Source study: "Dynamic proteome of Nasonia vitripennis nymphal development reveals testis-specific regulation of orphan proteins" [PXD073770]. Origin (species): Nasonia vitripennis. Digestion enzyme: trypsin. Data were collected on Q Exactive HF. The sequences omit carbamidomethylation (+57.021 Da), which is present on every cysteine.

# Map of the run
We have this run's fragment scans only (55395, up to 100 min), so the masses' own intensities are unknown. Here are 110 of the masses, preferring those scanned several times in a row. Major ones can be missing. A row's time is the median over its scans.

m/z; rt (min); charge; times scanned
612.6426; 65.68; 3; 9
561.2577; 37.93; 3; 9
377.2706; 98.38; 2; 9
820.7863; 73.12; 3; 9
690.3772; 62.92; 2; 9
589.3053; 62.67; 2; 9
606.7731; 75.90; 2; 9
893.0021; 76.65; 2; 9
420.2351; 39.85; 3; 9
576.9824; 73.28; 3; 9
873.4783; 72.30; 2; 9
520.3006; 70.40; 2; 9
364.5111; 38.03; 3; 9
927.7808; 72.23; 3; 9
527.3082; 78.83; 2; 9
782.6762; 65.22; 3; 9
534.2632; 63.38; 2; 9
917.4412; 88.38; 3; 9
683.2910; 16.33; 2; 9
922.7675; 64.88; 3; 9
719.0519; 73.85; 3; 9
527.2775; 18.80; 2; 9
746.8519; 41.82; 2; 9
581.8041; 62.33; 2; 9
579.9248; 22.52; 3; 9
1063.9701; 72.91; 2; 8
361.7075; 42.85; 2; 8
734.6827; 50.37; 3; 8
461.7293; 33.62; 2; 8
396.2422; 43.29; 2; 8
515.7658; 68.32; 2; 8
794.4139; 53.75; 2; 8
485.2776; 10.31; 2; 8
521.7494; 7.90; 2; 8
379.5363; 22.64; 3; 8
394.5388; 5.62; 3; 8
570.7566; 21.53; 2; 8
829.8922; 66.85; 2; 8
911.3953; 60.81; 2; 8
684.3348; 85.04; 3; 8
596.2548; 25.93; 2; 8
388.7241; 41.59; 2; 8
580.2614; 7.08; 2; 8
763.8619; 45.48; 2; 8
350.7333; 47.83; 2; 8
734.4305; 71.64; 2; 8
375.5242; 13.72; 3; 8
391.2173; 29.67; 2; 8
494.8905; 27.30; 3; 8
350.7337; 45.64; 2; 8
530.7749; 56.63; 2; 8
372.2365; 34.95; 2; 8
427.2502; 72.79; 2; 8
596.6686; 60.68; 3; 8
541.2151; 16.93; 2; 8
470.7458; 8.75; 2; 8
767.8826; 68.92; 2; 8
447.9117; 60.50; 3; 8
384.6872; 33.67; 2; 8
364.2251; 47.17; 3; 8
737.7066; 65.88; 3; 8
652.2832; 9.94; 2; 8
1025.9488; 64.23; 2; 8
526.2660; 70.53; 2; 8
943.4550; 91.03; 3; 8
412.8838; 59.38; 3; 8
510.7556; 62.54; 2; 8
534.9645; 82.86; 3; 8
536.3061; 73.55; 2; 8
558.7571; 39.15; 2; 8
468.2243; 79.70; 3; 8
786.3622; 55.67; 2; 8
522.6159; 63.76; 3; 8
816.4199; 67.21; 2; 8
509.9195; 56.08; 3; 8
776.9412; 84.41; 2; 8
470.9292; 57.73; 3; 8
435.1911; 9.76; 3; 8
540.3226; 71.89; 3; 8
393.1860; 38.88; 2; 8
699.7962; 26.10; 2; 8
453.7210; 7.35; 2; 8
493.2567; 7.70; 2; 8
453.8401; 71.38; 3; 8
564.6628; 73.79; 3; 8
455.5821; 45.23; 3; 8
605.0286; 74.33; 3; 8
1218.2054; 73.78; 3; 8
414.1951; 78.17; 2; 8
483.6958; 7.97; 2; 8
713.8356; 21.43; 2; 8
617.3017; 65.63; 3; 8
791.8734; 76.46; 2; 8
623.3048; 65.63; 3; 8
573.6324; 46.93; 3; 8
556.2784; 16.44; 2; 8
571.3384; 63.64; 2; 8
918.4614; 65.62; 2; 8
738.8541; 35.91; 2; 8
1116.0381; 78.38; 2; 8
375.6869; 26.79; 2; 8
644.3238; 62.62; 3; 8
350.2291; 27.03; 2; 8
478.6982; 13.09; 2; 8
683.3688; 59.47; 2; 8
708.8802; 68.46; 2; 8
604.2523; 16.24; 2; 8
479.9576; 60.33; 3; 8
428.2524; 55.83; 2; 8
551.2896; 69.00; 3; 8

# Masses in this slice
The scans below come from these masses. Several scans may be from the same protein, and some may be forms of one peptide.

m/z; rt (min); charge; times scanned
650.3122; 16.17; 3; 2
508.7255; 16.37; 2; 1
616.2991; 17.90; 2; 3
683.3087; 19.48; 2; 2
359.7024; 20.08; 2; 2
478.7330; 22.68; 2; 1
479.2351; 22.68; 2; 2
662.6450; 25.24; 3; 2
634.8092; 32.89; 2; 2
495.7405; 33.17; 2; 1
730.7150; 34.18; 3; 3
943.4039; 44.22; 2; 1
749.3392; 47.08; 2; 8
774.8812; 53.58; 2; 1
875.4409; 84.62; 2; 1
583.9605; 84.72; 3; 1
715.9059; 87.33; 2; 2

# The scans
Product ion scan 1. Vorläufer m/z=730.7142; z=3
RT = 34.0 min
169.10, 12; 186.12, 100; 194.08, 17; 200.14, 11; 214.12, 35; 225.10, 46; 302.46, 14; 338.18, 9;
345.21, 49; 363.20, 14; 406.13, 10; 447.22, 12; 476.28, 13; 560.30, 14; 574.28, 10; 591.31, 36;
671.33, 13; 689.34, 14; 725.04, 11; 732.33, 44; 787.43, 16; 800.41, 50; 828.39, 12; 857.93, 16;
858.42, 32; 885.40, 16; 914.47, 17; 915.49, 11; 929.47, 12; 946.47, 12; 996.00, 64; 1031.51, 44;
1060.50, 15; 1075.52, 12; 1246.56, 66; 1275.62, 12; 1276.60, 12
Ranking: no confident match

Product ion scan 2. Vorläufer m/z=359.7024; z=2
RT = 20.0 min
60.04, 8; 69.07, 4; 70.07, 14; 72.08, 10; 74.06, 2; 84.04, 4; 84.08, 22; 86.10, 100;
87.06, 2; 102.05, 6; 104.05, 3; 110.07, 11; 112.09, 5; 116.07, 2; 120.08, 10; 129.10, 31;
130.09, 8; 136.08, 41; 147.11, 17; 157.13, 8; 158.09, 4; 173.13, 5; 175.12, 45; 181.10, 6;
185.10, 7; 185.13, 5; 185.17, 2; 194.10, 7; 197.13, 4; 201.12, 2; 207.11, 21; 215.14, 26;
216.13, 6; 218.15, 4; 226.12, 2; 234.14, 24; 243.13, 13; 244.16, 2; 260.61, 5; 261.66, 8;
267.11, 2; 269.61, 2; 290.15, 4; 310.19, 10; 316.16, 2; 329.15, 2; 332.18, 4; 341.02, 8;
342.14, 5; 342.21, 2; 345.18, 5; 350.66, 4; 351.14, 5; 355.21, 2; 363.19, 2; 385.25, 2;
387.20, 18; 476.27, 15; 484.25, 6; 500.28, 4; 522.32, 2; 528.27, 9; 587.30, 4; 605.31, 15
Ranking: not identified

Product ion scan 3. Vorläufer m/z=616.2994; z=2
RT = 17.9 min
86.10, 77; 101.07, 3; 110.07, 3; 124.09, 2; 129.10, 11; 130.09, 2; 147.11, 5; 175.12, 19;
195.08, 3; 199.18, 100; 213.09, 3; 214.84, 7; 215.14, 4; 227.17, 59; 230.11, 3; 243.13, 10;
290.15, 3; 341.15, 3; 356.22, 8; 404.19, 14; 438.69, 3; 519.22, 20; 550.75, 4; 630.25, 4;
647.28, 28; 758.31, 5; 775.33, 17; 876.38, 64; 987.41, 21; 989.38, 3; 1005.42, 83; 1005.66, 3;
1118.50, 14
Ranking:
1) ILETQQDNDR, 99%
Identified fragments: 175.12 y1; 290.15 y2; 404.19 y3; 519.22 y4; 647.28 y5; 775.33 y6; 876.38 y7; 438.69 y7^2; 1005.42 y8; 1118.50 y9; 227.17 b2; 356.22 b3; 630.25 y5-NH3; 758.31 y6-NH3; 987.41 y8-H2O; 550.75 y9-H2O^2; 199.18 a2; 215.14 internal LE-CO; 230.11 internal TQ; 243.13 internal LE; 86.10 Imm-L/I; 101.07 Imm-Q

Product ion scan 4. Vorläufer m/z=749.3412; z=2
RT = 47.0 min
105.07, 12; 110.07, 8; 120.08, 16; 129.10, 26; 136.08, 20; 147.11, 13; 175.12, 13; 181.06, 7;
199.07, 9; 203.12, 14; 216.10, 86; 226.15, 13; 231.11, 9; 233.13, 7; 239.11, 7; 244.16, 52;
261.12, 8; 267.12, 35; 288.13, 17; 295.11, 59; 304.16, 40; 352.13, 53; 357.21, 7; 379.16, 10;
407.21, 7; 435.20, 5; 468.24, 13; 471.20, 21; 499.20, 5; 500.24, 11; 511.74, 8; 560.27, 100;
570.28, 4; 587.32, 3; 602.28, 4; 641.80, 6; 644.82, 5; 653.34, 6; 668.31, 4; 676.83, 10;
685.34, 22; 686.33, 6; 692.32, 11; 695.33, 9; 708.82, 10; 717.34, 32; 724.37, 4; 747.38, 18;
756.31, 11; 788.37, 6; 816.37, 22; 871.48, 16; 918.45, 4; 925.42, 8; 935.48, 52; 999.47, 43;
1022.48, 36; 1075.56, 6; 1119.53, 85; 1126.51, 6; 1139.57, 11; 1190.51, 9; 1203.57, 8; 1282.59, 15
Ranking:
1) SQYPPTEYIDER, 90%
Identified fragments: 175.12 y1; 304.16 y2; 695.33 y5; 925.42 y7; 1022.48 y8; 511.74 y8^2; 1119.53 y9; 560.27 y9^2; 1282.59 y10; 641.80 y10^2; 216.10 b2; 379.16 b3; 199.07 b2-NH3; 136.08 Imm-Y

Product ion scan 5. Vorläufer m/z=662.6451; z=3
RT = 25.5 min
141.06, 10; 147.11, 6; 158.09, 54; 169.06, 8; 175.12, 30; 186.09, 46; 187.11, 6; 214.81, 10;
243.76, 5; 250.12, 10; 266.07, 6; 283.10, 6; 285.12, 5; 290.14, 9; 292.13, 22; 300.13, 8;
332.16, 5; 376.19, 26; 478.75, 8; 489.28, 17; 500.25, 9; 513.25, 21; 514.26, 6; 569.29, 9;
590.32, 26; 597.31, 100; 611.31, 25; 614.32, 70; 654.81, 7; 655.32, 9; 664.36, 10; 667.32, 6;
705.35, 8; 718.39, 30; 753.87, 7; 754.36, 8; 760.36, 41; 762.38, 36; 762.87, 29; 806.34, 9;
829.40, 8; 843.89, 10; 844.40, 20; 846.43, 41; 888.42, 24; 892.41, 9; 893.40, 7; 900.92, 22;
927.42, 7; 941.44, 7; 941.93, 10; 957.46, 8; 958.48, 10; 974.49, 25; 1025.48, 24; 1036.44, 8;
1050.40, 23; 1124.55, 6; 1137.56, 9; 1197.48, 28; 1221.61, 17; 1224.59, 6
Ranking:
1) NANYNTSPVHQYPPNNR, 99%
Identified fragments: 175.12 y1; 500.25 y4; 597.31 y5; 760.36 y6; 888.42 y7; 1025.48 y8; 513.25 y8^2; 1124.55 y9; 1221.61 y10; 611.31 y10^2; 654.81 y11^2; 705.35 y12^2; 762.38 y13^2; 843.89 y14^2; 900.92 y15^2; 186.09 b2; 300.13 b3; 892.41 y15-NH3^2; 927.42 y16-H2O^2; 169.06 b2-NH3; 283.10 b3-NH3; 158.09 a2; 292.13 internal QY; 655.32 y11^2+i; 844.40 y14^2+i

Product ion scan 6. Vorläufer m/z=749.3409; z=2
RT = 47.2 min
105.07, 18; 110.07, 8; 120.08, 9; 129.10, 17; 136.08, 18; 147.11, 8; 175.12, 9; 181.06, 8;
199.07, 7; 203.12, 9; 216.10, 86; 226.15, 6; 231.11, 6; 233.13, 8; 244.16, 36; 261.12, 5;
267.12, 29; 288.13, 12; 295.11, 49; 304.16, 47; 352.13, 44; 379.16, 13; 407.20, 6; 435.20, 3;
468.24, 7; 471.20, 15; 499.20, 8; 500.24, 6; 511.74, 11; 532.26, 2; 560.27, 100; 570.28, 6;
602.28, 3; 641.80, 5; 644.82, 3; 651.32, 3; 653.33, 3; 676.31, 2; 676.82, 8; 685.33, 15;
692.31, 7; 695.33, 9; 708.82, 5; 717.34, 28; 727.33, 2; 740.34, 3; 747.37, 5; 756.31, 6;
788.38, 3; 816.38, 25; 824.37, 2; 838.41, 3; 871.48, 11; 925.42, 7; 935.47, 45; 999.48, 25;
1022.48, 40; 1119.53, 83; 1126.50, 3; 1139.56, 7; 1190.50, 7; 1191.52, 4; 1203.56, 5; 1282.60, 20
Same precursor as scan 4 and at about the same time. The peaks in common include scan 4's y5, y7, y8, y8^2, y9, y9^2, y10 and y10^2.
Ranking:
1) SQYPPTEYIDER, 90%
Identified fragments: 175.12 y1; 304.16 y2; 532.26 y4; 695.33 y5; 824.37 y6; 925.42 y7; 1022.48 y8; 511.74 y8^2; 1119.53 y9; 560.27 y9^2; 1282.60 y10; 641.80 y10^2; 216.10 b2; 379.16 b3; 199.07 b2-NH3; 740.34 parent-H2O^2; 233.13 internal YP-CO; 261.12 internal YP; 136.08 Imm-Y

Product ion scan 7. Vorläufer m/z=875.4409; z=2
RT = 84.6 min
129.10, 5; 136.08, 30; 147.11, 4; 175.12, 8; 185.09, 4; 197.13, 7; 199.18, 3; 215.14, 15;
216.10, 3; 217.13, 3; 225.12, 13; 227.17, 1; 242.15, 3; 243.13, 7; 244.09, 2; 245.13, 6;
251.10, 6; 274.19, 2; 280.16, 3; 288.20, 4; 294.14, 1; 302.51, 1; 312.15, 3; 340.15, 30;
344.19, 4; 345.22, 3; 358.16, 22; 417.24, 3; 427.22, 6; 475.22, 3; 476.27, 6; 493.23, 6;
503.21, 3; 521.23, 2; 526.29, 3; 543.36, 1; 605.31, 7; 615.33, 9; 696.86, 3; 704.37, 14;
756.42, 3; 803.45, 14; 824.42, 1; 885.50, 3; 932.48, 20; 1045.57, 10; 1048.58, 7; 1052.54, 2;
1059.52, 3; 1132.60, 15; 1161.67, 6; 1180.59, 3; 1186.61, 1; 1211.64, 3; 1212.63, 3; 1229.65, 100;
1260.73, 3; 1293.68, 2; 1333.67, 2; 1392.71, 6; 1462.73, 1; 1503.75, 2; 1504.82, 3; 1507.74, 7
Ranking:
1) ELDYPSLEVVEMAVR, 99%
Identified fragments: 175.12 y1; 274.19 y2; 345.22 y3; 605.31 y5; 704.37 y6; 803.45 y7; 932.48 y8; 1045.57 y9; 1132.60 y10; 1229.65 y11; 615.33 y11^2; 1392.71 y12; 696.86 y12^2; 1507.74 y13; 243.13 b2; 358.16 b3; 521.23 b4; 1211.64 y11-H2O; 1212.63 y11-NH3; 225.12 b2-H2O; 340.15 b3-H2O; 503.21 b4-H2O; 215.14 a2; 493.23 a4; 185.09 internal PS; 427.22 internal PSLE; 526.29 internal PSLEV; 136.08 Imm-Y

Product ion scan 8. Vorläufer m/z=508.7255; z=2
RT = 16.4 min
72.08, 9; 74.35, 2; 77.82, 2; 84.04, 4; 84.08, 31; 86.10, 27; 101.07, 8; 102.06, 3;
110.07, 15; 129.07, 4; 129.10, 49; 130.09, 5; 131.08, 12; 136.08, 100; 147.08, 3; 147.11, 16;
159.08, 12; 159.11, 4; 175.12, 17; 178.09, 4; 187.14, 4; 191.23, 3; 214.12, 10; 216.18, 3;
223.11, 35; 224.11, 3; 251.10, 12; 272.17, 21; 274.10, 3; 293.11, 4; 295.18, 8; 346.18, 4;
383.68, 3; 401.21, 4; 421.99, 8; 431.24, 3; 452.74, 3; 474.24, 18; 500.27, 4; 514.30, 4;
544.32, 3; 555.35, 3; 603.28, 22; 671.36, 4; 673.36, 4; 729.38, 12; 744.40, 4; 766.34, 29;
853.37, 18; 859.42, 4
Ranking:
1) YSYEQNGR, 99%
Identified fragments: 175.12 y1; 346.18 y3; 474.24 y4; 603.28 y5; 766.34 y6; 383.68 y6^2; 853.37 y7; 251.10 b2; 223.11 a2; 293.11 internal YE; 84.04 Imm-E-H2O; 101.07 Imm-Q; 102.06 Imm-E; 136.08 Imm-Y
Likely co-fragmented peptide: SADAELQQR, 2+, precursor 509.25. Ions: 159.08 b2; 274.10 b3; 431.24 y3; 544.32 y4; 673.36 y5; 744.40 y6; 859.42 y7

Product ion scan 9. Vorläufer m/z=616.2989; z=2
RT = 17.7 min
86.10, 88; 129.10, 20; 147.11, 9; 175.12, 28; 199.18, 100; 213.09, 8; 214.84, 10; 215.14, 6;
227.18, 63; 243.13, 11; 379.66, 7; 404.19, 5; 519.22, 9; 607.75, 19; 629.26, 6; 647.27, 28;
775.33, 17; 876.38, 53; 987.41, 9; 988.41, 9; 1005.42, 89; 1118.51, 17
Same precursor as scan 3 and at about the same time. Shared peaks include that scan's y1, y3, y4, y5, y6, y7, y8 and y9.
Ranking:
1) ILETQQDNDR, 99%
Identified fragments: 175.12 y1; 404.19 y3; 519.22 y4; 647.27 y5; 775.33 y6; 876.38 y7; 1005.42 y8; 1118.51 y9; 227.18 b2; 629.26 y5-H2O; 379.66 y6-NH3^2; 987.41 y8-H2O; 199.18 a2; 215.14 internal LE-CO; 243.13 internal LE; 86.10 Imm-L/I; 988.41 y8-H2O+i

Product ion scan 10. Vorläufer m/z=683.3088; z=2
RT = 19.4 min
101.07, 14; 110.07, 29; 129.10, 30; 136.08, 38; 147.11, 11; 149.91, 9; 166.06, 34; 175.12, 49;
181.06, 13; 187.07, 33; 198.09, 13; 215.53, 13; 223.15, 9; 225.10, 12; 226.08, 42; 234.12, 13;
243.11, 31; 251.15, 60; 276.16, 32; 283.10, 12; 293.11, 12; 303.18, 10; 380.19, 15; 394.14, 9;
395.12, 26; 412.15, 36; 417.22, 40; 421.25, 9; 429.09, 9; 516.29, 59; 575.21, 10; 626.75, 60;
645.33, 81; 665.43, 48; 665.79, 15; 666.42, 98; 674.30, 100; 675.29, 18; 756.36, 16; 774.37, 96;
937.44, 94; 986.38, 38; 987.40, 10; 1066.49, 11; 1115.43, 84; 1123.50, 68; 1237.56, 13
Ranking:
1) QNGEYEEVNQR, 90%
Identified fragments: 175.12 y1; 303.18 y2; 417.22 y3; 516.29 y4; 645.33 y5; 774.37 y6; 937.44 y7; 1066.49 y8; 1123.50 y9; 1237.56 y10; 243.11 b2; 756.36 y6-H2O; 225.10 b2-H2O; 226.08 b2-NH3; 283.10 b3-NH3; 412.15 b4-NH3; 575.21 b5-NH3; 101.07 a1; 674.30 parent-H2O^2; 187.07 internal GE; 293.11 internal EY; 136.08 Imm-Y

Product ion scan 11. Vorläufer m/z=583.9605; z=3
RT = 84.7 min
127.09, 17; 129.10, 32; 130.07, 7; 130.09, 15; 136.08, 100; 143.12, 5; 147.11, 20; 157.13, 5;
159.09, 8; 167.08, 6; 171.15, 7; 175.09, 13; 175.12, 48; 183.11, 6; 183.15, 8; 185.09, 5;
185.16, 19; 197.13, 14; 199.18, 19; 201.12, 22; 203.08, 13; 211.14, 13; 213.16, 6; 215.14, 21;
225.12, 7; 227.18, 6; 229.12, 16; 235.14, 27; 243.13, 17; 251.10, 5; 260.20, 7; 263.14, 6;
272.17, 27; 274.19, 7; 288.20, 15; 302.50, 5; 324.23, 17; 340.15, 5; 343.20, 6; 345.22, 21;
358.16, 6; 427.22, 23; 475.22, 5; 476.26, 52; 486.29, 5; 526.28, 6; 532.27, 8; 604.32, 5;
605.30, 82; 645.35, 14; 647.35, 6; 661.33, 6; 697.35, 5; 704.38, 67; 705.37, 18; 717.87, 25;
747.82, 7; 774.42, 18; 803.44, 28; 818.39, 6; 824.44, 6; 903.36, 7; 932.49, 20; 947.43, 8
The same neutral mass as scan 7, in a different charge state and at about the same time. Recurring here: that scan's b3, y1, y2, y3, y5, y6, y7 and y8.
Ranking:
1) ELDYPSLEVVEMAVR, 99%
Identified fragments: 175.12 y1; 274.19 y2; 345.22 y3; 476.26 y4; 605.30 y5; 704.38 y6; 803.44 y7; 932.49 y8; 243.13 b2; 358.16 b3; 818.39 b7; 947.43 b8; 225.12 b2-H2O; 340.15 b3-H2O; 215.14 a2; 167.08 internal PS-H2O; 175.09 internal MA-CO; 183.11 internal SL-H2O; 185.09 internal PS; 201.12 internal SL; 203.08 internal MA; 229.12 internal LD; 427.22 internal PSLE; 526.28 internal PSLEV; 136.08 Imm-Y

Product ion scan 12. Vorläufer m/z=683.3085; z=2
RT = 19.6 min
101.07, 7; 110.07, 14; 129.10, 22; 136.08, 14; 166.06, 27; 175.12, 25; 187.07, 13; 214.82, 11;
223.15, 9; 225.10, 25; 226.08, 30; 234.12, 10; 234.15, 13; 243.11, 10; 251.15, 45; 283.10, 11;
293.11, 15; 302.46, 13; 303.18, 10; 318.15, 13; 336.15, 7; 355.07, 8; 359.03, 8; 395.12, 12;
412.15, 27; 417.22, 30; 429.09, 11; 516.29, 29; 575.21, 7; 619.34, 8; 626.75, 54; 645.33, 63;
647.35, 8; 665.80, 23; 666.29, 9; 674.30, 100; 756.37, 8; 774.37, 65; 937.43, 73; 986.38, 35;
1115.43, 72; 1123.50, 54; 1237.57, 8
Same precursor as scan 10 and at about the same time. Recurring here: scan 10's y2, y3, y4, y5, y6, y7, y9 and y10.
Ranking:
1) QNGEYEEVNQR, 99%
Identified fragments: 175.12 y1; 303.18 y2; 417.22 y3; 516.29 y4; 645.33 y5; 774.37 y6; 937.43 y7; 1123.50 y9; 1237.57 y10; 243.11 b2; 756.37 y6-H2O; 225.10 b2-H2O; 226.08 b2-NH3; 283.10 b3-NH3; 412.15 b4-NH3; 575.21 b5-NH3; 101.07 a1; 674.30 parent-H2O^2; 187.07 internal GE; 293.11 internal EY; 136.08 Imm-Y

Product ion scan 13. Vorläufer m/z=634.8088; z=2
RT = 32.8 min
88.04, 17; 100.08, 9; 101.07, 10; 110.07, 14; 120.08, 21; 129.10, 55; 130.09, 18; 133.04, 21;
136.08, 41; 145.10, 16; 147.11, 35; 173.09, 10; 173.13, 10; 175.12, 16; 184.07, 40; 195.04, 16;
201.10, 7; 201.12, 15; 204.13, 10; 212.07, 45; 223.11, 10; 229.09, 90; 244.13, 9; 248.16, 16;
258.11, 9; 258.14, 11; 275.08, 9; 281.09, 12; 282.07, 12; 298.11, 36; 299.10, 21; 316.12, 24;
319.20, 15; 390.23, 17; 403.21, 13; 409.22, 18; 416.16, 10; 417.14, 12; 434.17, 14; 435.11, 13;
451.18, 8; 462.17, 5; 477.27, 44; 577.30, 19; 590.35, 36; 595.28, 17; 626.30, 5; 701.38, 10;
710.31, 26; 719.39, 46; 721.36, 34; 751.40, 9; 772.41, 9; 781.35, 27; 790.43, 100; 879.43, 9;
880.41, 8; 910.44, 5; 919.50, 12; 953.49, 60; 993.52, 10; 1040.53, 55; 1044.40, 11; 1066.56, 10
Ranking:
1) NNSYAEISAATK, 99%
Identified fragments: 147.11 y1; 248.16 y2; 319.20 y3; 390.23 y4; 477.27 y5; 590.35 y6; 719.39 y7; 790.43 y8; 953.49 y9; 1040.53 y10; 229.09 b2; 316.12 b3; 129.10 y1-H2O; 130.09 y1-NH3; 701.38 y7-H2O; 772.41 y8-H2O; 212.07 b2-NH3; 298.11 b3-H2O; 299.10 b3-NH3; 201.10 a2; 173.13 internal IS-CO; 201.12 internal IS; 244.13 internal AAT; 451.18 internal SYAE; 136.08 Imm-Y
Likely co-fragmented peptide: ATCGYHSSCVADADSFR, 3+, precursor 635.26. Ions: 173.09 b2; 175.12 y1; 409.22 y3; 595.28 y5; 710.31 y6; 781.35 y7; 880.41 y8

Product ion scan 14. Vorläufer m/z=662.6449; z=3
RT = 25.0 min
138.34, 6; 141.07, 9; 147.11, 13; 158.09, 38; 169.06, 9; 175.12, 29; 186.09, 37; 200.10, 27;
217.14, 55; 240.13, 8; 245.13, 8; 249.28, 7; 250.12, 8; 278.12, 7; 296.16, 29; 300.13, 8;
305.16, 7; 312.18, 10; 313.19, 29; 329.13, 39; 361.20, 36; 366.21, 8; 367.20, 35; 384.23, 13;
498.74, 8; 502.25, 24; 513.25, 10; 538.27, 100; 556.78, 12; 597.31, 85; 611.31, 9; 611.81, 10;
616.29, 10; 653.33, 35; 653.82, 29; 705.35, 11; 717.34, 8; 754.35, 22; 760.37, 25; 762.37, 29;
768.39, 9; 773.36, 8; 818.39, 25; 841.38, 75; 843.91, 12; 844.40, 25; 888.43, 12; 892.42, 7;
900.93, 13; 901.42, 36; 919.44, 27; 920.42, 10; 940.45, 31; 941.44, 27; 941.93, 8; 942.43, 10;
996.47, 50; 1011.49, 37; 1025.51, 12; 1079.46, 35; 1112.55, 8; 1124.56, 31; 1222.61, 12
Same precursor as scan 5 and at about the same time. The peaks in common include scan 5's y7, y8^2, y9, y10^2, y12^2, y13^2, y14^2 and y15^2.
Ranking:
1) NANYNTSPVHQYPPNNR, 99%
Identified fragments: 175.12 y1; 597.31 y5; 760.37 y6; 888.43 y7; 1025.51 y8; 513.25 y8^2; 1124.56 y9; 611.31 y10^2; 705.35 y12^2; 762.37 y13^2; 843.91 y14^2; 900.93 y15^2; 186.09 b2; 300.13 b3; 892.42 y15-NH3^2; 169.06 b2-NH3; 158.09 a2; 611.81 y10^2+i
Likely co-fragmented peptide: MLCTTTNPEEK, 2+, precursor 662.30. Ions: 147.11 y1; 245.13 b2; 502.25 y4; 616.29 y5; 717.34 y6; 818.39 y7; 919.44 y8

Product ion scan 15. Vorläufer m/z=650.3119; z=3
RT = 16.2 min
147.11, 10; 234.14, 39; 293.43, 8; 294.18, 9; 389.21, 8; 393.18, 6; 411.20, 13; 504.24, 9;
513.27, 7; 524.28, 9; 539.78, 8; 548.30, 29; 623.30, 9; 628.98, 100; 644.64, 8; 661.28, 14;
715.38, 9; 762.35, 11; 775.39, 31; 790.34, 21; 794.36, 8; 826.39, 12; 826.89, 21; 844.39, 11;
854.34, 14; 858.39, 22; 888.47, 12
Ranking:
1) RM[Oxidation]EYEEPQRPPSAQSK, 80%
2) anything else, 20%
Identified fragments: 147.11 y1; 234.14 y2; 548.30 y10^2; 854.34 b6; 794.36 b13^2; 858.39 b14^2; 539.78 y10-NH3^2; 790.34 b6-CH4SO; 628.98 parent-CH4SO^3; 644.64 parent-NH3^3

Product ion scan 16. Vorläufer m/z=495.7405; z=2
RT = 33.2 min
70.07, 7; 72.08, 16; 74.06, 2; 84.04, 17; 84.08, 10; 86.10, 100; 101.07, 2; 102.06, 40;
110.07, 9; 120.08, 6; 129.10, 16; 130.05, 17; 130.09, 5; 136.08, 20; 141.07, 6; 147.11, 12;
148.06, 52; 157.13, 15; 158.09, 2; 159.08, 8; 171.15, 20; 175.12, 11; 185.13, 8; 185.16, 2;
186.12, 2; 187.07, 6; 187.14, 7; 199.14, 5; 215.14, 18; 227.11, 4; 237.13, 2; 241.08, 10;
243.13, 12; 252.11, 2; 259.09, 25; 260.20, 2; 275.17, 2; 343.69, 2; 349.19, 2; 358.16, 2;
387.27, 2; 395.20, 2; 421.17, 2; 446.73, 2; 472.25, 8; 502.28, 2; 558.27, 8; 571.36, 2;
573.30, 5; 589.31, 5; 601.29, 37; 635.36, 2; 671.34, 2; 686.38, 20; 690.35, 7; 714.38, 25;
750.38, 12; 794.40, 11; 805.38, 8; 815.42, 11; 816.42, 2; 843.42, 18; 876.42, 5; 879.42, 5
Ranking:
1) SRIDELEE, 95%
Identified fragments: 148.06 y1; 472.25 b4; 601.29 b5; 714.38 b6; 843.42 b7; 130.05 y1-H2O; 259.09 y2-H2O; 227.11 b2-NH3; 573.30 a5; 686.38 a6; 815.42 a7; 215.14 internal EL-CO; 243.13 internal EL; 358.16 internal IDE; 84.04 Imm-E-H2O; 86.10 Imm-L/I; 102.06 Imm-E

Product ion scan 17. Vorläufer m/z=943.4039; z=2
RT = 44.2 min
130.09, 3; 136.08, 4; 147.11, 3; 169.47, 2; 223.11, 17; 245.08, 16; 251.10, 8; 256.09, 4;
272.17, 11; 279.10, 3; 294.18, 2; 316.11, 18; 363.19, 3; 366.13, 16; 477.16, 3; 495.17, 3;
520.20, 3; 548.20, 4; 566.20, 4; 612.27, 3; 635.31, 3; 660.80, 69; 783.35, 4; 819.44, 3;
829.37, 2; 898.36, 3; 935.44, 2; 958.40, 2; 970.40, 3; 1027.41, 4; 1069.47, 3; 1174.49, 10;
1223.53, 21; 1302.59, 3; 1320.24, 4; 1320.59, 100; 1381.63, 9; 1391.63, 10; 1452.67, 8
Ranking:
1) SYDEAPPVEDYQETDK, 99%
Identified fragments: 147.11 y1; 363.19 y3; 783.35 y6; 898.36 y7; 1027.41 y8; 1223.53 y10; 612.27 y10^2; 1320.59 y11; 660.80 y11^2; 1391.63 y12; 251.10 b2; 366.13 b3; 495.17 b4; 566.20 b5; 130.09 y1-NH3; 1302.59 y11-H2O; 477.16 b4-H2O; 548.20 b5-H2O; 223.11 a2; 245.08 internal DE; 279.10 internal YD; 294.18 internal PPV; 316.11 internal DEA; 136.08 Imm-Y

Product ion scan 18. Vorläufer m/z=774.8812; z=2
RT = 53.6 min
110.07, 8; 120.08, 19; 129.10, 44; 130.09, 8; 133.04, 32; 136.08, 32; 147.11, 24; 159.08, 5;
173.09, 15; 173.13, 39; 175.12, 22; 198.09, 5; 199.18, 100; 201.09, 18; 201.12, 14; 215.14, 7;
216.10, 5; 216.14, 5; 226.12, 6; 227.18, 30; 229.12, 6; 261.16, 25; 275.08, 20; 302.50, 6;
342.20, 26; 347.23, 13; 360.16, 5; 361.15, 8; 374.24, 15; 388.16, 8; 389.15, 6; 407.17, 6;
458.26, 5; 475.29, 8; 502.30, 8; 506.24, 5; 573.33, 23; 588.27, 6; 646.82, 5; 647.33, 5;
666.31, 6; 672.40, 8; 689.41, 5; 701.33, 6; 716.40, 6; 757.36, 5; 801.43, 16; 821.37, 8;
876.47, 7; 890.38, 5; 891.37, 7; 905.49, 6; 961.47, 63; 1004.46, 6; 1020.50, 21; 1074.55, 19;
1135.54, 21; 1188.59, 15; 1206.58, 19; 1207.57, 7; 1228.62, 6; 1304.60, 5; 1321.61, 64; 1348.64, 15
Ranking:
1) SICNICEVAQINK, 99%
Identified fragments: 147.11 y1; 261.16 y2; 374.24 y3; 502.30 y4; 573.33 y5; 672.40 y6; 801.43 y7; 961.47 y8; 1074.55 y9; 1188.59 y10; 1348.64 y11; 201.12 b2; 361.15 b3; 129.10 y1-H2O; 130.09 y1-NH3; 666.31 y11-NH3^2; 173.13 a2; 388.16 internal ICN; 389.15 internal CEV; 133.04 Imm-C(cam)
Likely co-fragmented peptide: IIDADDESTIQSLK, 2+, precursor 774.39. Ions: 227.18 b2; 342.20 b3; 347.23 y3; 475.29 y4; 905.49 y8; 1135.54 y10; 1206.58 y11; 1321.61 y12

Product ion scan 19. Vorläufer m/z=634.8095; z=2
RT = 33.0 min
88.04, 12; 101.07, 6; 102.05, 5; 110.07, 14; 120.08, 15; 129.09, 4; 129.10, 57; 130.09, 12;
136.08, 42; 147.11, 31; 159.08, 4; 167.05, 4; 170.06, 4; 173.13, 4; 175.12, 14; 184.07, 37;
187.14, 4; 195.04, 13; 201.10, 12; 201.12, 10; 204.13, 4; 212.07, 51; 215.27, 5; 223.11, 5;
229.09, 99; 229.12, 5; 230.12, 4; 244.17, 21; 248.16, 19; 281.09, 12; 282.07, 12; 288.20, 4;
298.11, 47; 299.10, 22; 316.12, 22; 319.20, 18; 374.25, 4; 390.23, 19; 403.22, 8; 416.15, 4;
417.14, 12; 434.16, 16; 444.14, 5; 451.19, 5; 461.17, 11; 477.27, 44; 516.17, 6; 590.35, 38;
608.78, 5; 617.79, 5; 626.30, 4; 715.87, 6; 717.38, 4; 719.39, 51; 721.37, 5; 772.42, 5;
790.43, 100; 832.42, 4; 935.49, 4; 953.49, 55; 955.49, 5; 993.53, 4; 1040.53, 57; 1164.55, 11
The same precursor as scan 13 and at about the same time. The peaks in common include that scan's y3, y4, y5, y6, y7, y8, y9 and y10.
Ranking:
1) NNSYAEISAATK, 99%
Identified fragments: 147.11 y1; 248.16 y2; 319.20 y3; 390.23 y4; 477.27 y5; 590.35 y6; 719.39 y7; 790.43 y8; 953.49 y9; 1040.53 y10; 229.09 b2; 316.12 b3; 129.10 y1-H2O; 130.09 y1-NH3; 772.42 y8-H2O; 935.49 y9-H2O; 212.07 b2-NH3; 298.11 b3-H2O; 299.10 b3-NH3; 461.17 b4-H2O; 201.10 a2; 626.30 parent-NH3^2; 159.08 internal SA; 173.13 internal IS-CO; 201.12 internal IS; 102.05 Imm-E; 136.08 Imm-Y

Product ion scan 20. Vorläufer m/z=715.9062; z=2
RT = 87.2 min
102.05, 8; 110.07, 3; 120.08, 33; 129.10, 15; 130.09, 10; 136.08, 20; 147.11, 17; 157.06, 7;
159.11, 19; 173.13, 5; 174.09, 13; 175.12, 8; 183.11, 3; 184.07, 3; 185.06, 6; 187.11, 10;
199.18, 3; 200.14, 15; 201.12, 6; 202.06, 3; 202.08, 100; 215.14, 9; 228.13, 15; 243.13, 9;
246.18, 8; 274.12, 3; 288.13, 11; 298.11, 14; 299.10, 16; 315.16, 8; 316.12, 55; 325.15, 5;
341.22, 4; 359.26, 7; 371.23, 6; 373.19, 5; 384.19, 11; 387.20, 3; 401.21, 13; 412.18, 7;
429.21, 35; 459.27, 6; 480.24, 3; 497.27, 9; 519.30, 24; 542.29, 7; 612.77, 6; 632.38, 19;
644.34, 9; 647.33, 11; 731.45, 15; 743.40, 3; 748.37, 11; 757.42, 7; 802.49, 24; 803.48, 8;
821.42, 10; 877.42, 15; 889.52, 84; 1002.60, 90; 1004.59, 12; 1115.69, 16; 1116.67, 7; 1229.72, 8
Ranking:
1) NSNILSAVLCLVK, 99%
Identified fragments: 147.11 y1; 246.18 y2; 359.26 y3; 519.30 y4; 632.38 y5; 731.45 y6; 802.49 y7; 889.52 y8; 1002.60 y9; 1115.69 y10; 1229.72 y11; 202.08 b2; 316.12 b3; 429.21 b4; 542.29 b5; 129.10 y1-H2O; 130.09 y1-NH3; 184.07 b2-H2O; 185.06 b2-NH3; 298.11 b3-H2O; 299.10 b3-NH3; 412.18 b4-NH3; 174.09 a2; 288.13 a3; 401.21 a4; 173.13 internal LS-CO; 183.11 internal LS-H2O; 200.14 internal NI-CO; 201.12 internal LS; 228.13 internal NI; 274.12 internal LC; 315.16 internal SNI; 341.22 internal NIL; 371.23 internal LSAV; 373.19 internal VLC; 387.20 internal LCL

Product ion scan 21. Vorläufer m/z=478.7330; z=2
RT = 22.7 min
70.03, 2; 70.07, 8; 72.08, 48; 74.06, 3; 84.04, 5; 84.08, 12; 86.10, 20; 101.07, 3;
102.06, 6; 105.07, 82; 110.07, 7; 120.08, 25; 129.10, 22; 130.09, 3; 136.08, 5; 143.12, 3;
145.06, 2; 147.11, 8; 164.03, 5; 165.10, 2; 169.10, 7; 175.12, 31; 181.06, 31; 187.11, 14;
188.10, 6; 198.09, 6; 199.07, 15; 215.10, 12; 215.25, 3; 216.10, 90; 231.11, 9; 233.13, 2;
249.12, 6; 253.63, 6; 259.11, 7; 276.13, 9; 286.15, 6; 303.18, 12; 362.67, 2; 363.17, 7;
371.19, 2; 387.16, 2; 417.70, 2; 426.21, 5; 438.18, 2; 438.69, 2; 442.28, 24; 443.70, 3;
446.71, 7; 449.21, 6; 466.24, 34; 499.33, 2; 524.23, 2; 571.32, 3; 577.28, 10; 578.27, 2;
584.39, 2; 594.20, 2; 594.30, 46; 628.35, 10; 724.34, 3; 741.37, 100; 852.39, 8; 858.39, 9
Ranking:
1) SQFQYQR, 99%
Identified fragments: 175.12 y1; 303.18 y2; 466.24 y3; 594.30 y4; 741.37 y5; 371.19 y5^2; 216.10 b2; 363.17 b3; 286.15 y2-NH3; 449.21 y3-NH3; 577.28 y4-NH3; 724.34 y5-NH3; 362.67 y5-NH3^2; 852.39 y6-NH3; 198.09 b2-H2O; 199.07 b2-NH3; 188.10 a2; 276.13 internal QF; 84.04 Imm-Q-NH3; 101.07 Imm-Q; 120.08 Imm-F; 136.08 Imm-Y

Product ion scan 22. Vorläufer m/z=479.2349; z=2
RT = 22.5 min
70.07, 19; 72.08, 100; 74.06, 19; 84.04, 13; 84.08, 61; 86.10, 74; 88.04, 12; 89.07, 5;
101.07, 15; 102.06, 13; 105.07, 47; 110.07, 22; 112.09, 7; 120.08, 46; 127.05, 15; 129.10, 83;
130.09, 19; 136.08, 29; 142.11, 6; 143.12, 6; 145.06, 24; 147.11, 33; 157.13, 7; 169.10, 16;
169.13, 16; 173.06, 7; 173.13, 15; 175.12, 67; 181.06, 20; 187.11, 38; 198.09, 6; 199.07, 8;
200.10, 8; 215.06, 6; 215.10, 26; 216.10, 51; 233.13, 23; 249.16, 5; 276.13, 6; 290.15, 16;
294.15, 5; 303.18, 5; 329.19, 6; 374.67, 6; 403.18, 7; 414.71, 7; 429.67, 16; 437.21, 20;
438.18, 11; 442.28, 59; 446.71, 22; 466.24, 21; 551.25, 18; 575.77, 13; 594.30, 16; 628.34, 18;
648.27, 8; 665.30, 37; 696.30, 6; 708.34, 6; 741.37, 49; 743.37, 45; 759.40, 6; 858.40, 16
Ranking:
1) SQFQYQR picked at isotope +1, 98%
Identified fragments: 175.12 y1; 303.18 y2; 466.24 y3; 594.30 y4; 741.37 y5; 216.10 b2; 198.09 b2-H2O; 199.07 b2-NH3; 84.04 Imm-Q-NH3; 101.07 Imm-Q; 112.09 Imm-R-NH3; 120.08 Imm-F; 136.08 Imm-Y

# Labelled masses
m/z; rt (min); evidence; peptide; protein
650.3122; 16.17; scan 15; RM[Oxidation]EYEEPQRPPSAQSK (uncertain); Protein tilB homolog (A0A7M7LJ51), if the peptide is right
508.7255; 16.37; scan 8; YSYEQNGR; Protein tilB homolog (A0A7M7LJ51)
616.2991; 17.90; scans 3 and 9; ILETQQDNDR; Protein tilB homolog (A0A7M7LJ51)
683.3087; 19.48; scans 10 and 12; QNGEYEEVNQR; Protein tilB homolog (A0A7M7LJ51)
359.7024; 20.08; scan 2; not assigned; -
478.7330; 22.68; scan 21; SQFQYQR; Protein tilB homolog (A0A7M7LJ51)
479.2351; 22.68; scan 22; SQFQYQR picked at isotope +1; Protein tilB homolog (A0A7M7LJ51)
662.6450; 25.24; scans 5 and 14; NANYNTSPVHQYPPNNR; Protein tilB homolog (A0A7M7LJ51)
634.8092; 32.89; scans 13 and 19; NNSYAEISAATK; Protein tilB homolog (A0A7M7LJ51)
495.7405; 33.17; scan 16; SRIDELEE; Protein tilB homolog (A0A7M7LJ51)
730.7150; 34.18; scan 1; not assigned; -
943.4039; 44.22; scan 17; SYDEAPPVEDYQETDK; Protein tilB homolog (A0A7M7LJ51)
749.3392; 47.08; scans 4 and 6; SQYPPTEYIDER; Protein tilB homolog (A0A7M7LJ51)
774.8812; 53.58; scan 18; SICNICEVAQINK; Coatomer subunit alpha (A0A7M7H8T3)
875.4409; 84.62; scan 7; ELDYPSLEVVEMAVR; Protein tilB homolog (A0A7M7LJ51)
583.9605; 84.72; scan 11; ELDYPSLEVVEMAVR; Protein tilB homolog (A0A7M7LJ51)
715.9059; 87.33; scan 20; NSNILSAVLCLVK; Protein tilB homolog (A0A7M7LJ51)

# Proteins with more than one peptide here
- Scans 3, 4, 5, 6, 7, 8, 9, 10, 11, 12, 13, 14, 16, 17, 19, 20, 21 and 22: 11 peptides of Protein tilB homolog (100118264, A0A7M7LJ51). These scans cover residues 188-203, 205-229, 239-260, 266-276, 285-296, 342-348 and 354-389 of its 389 residues. Scan 15 may belong here too.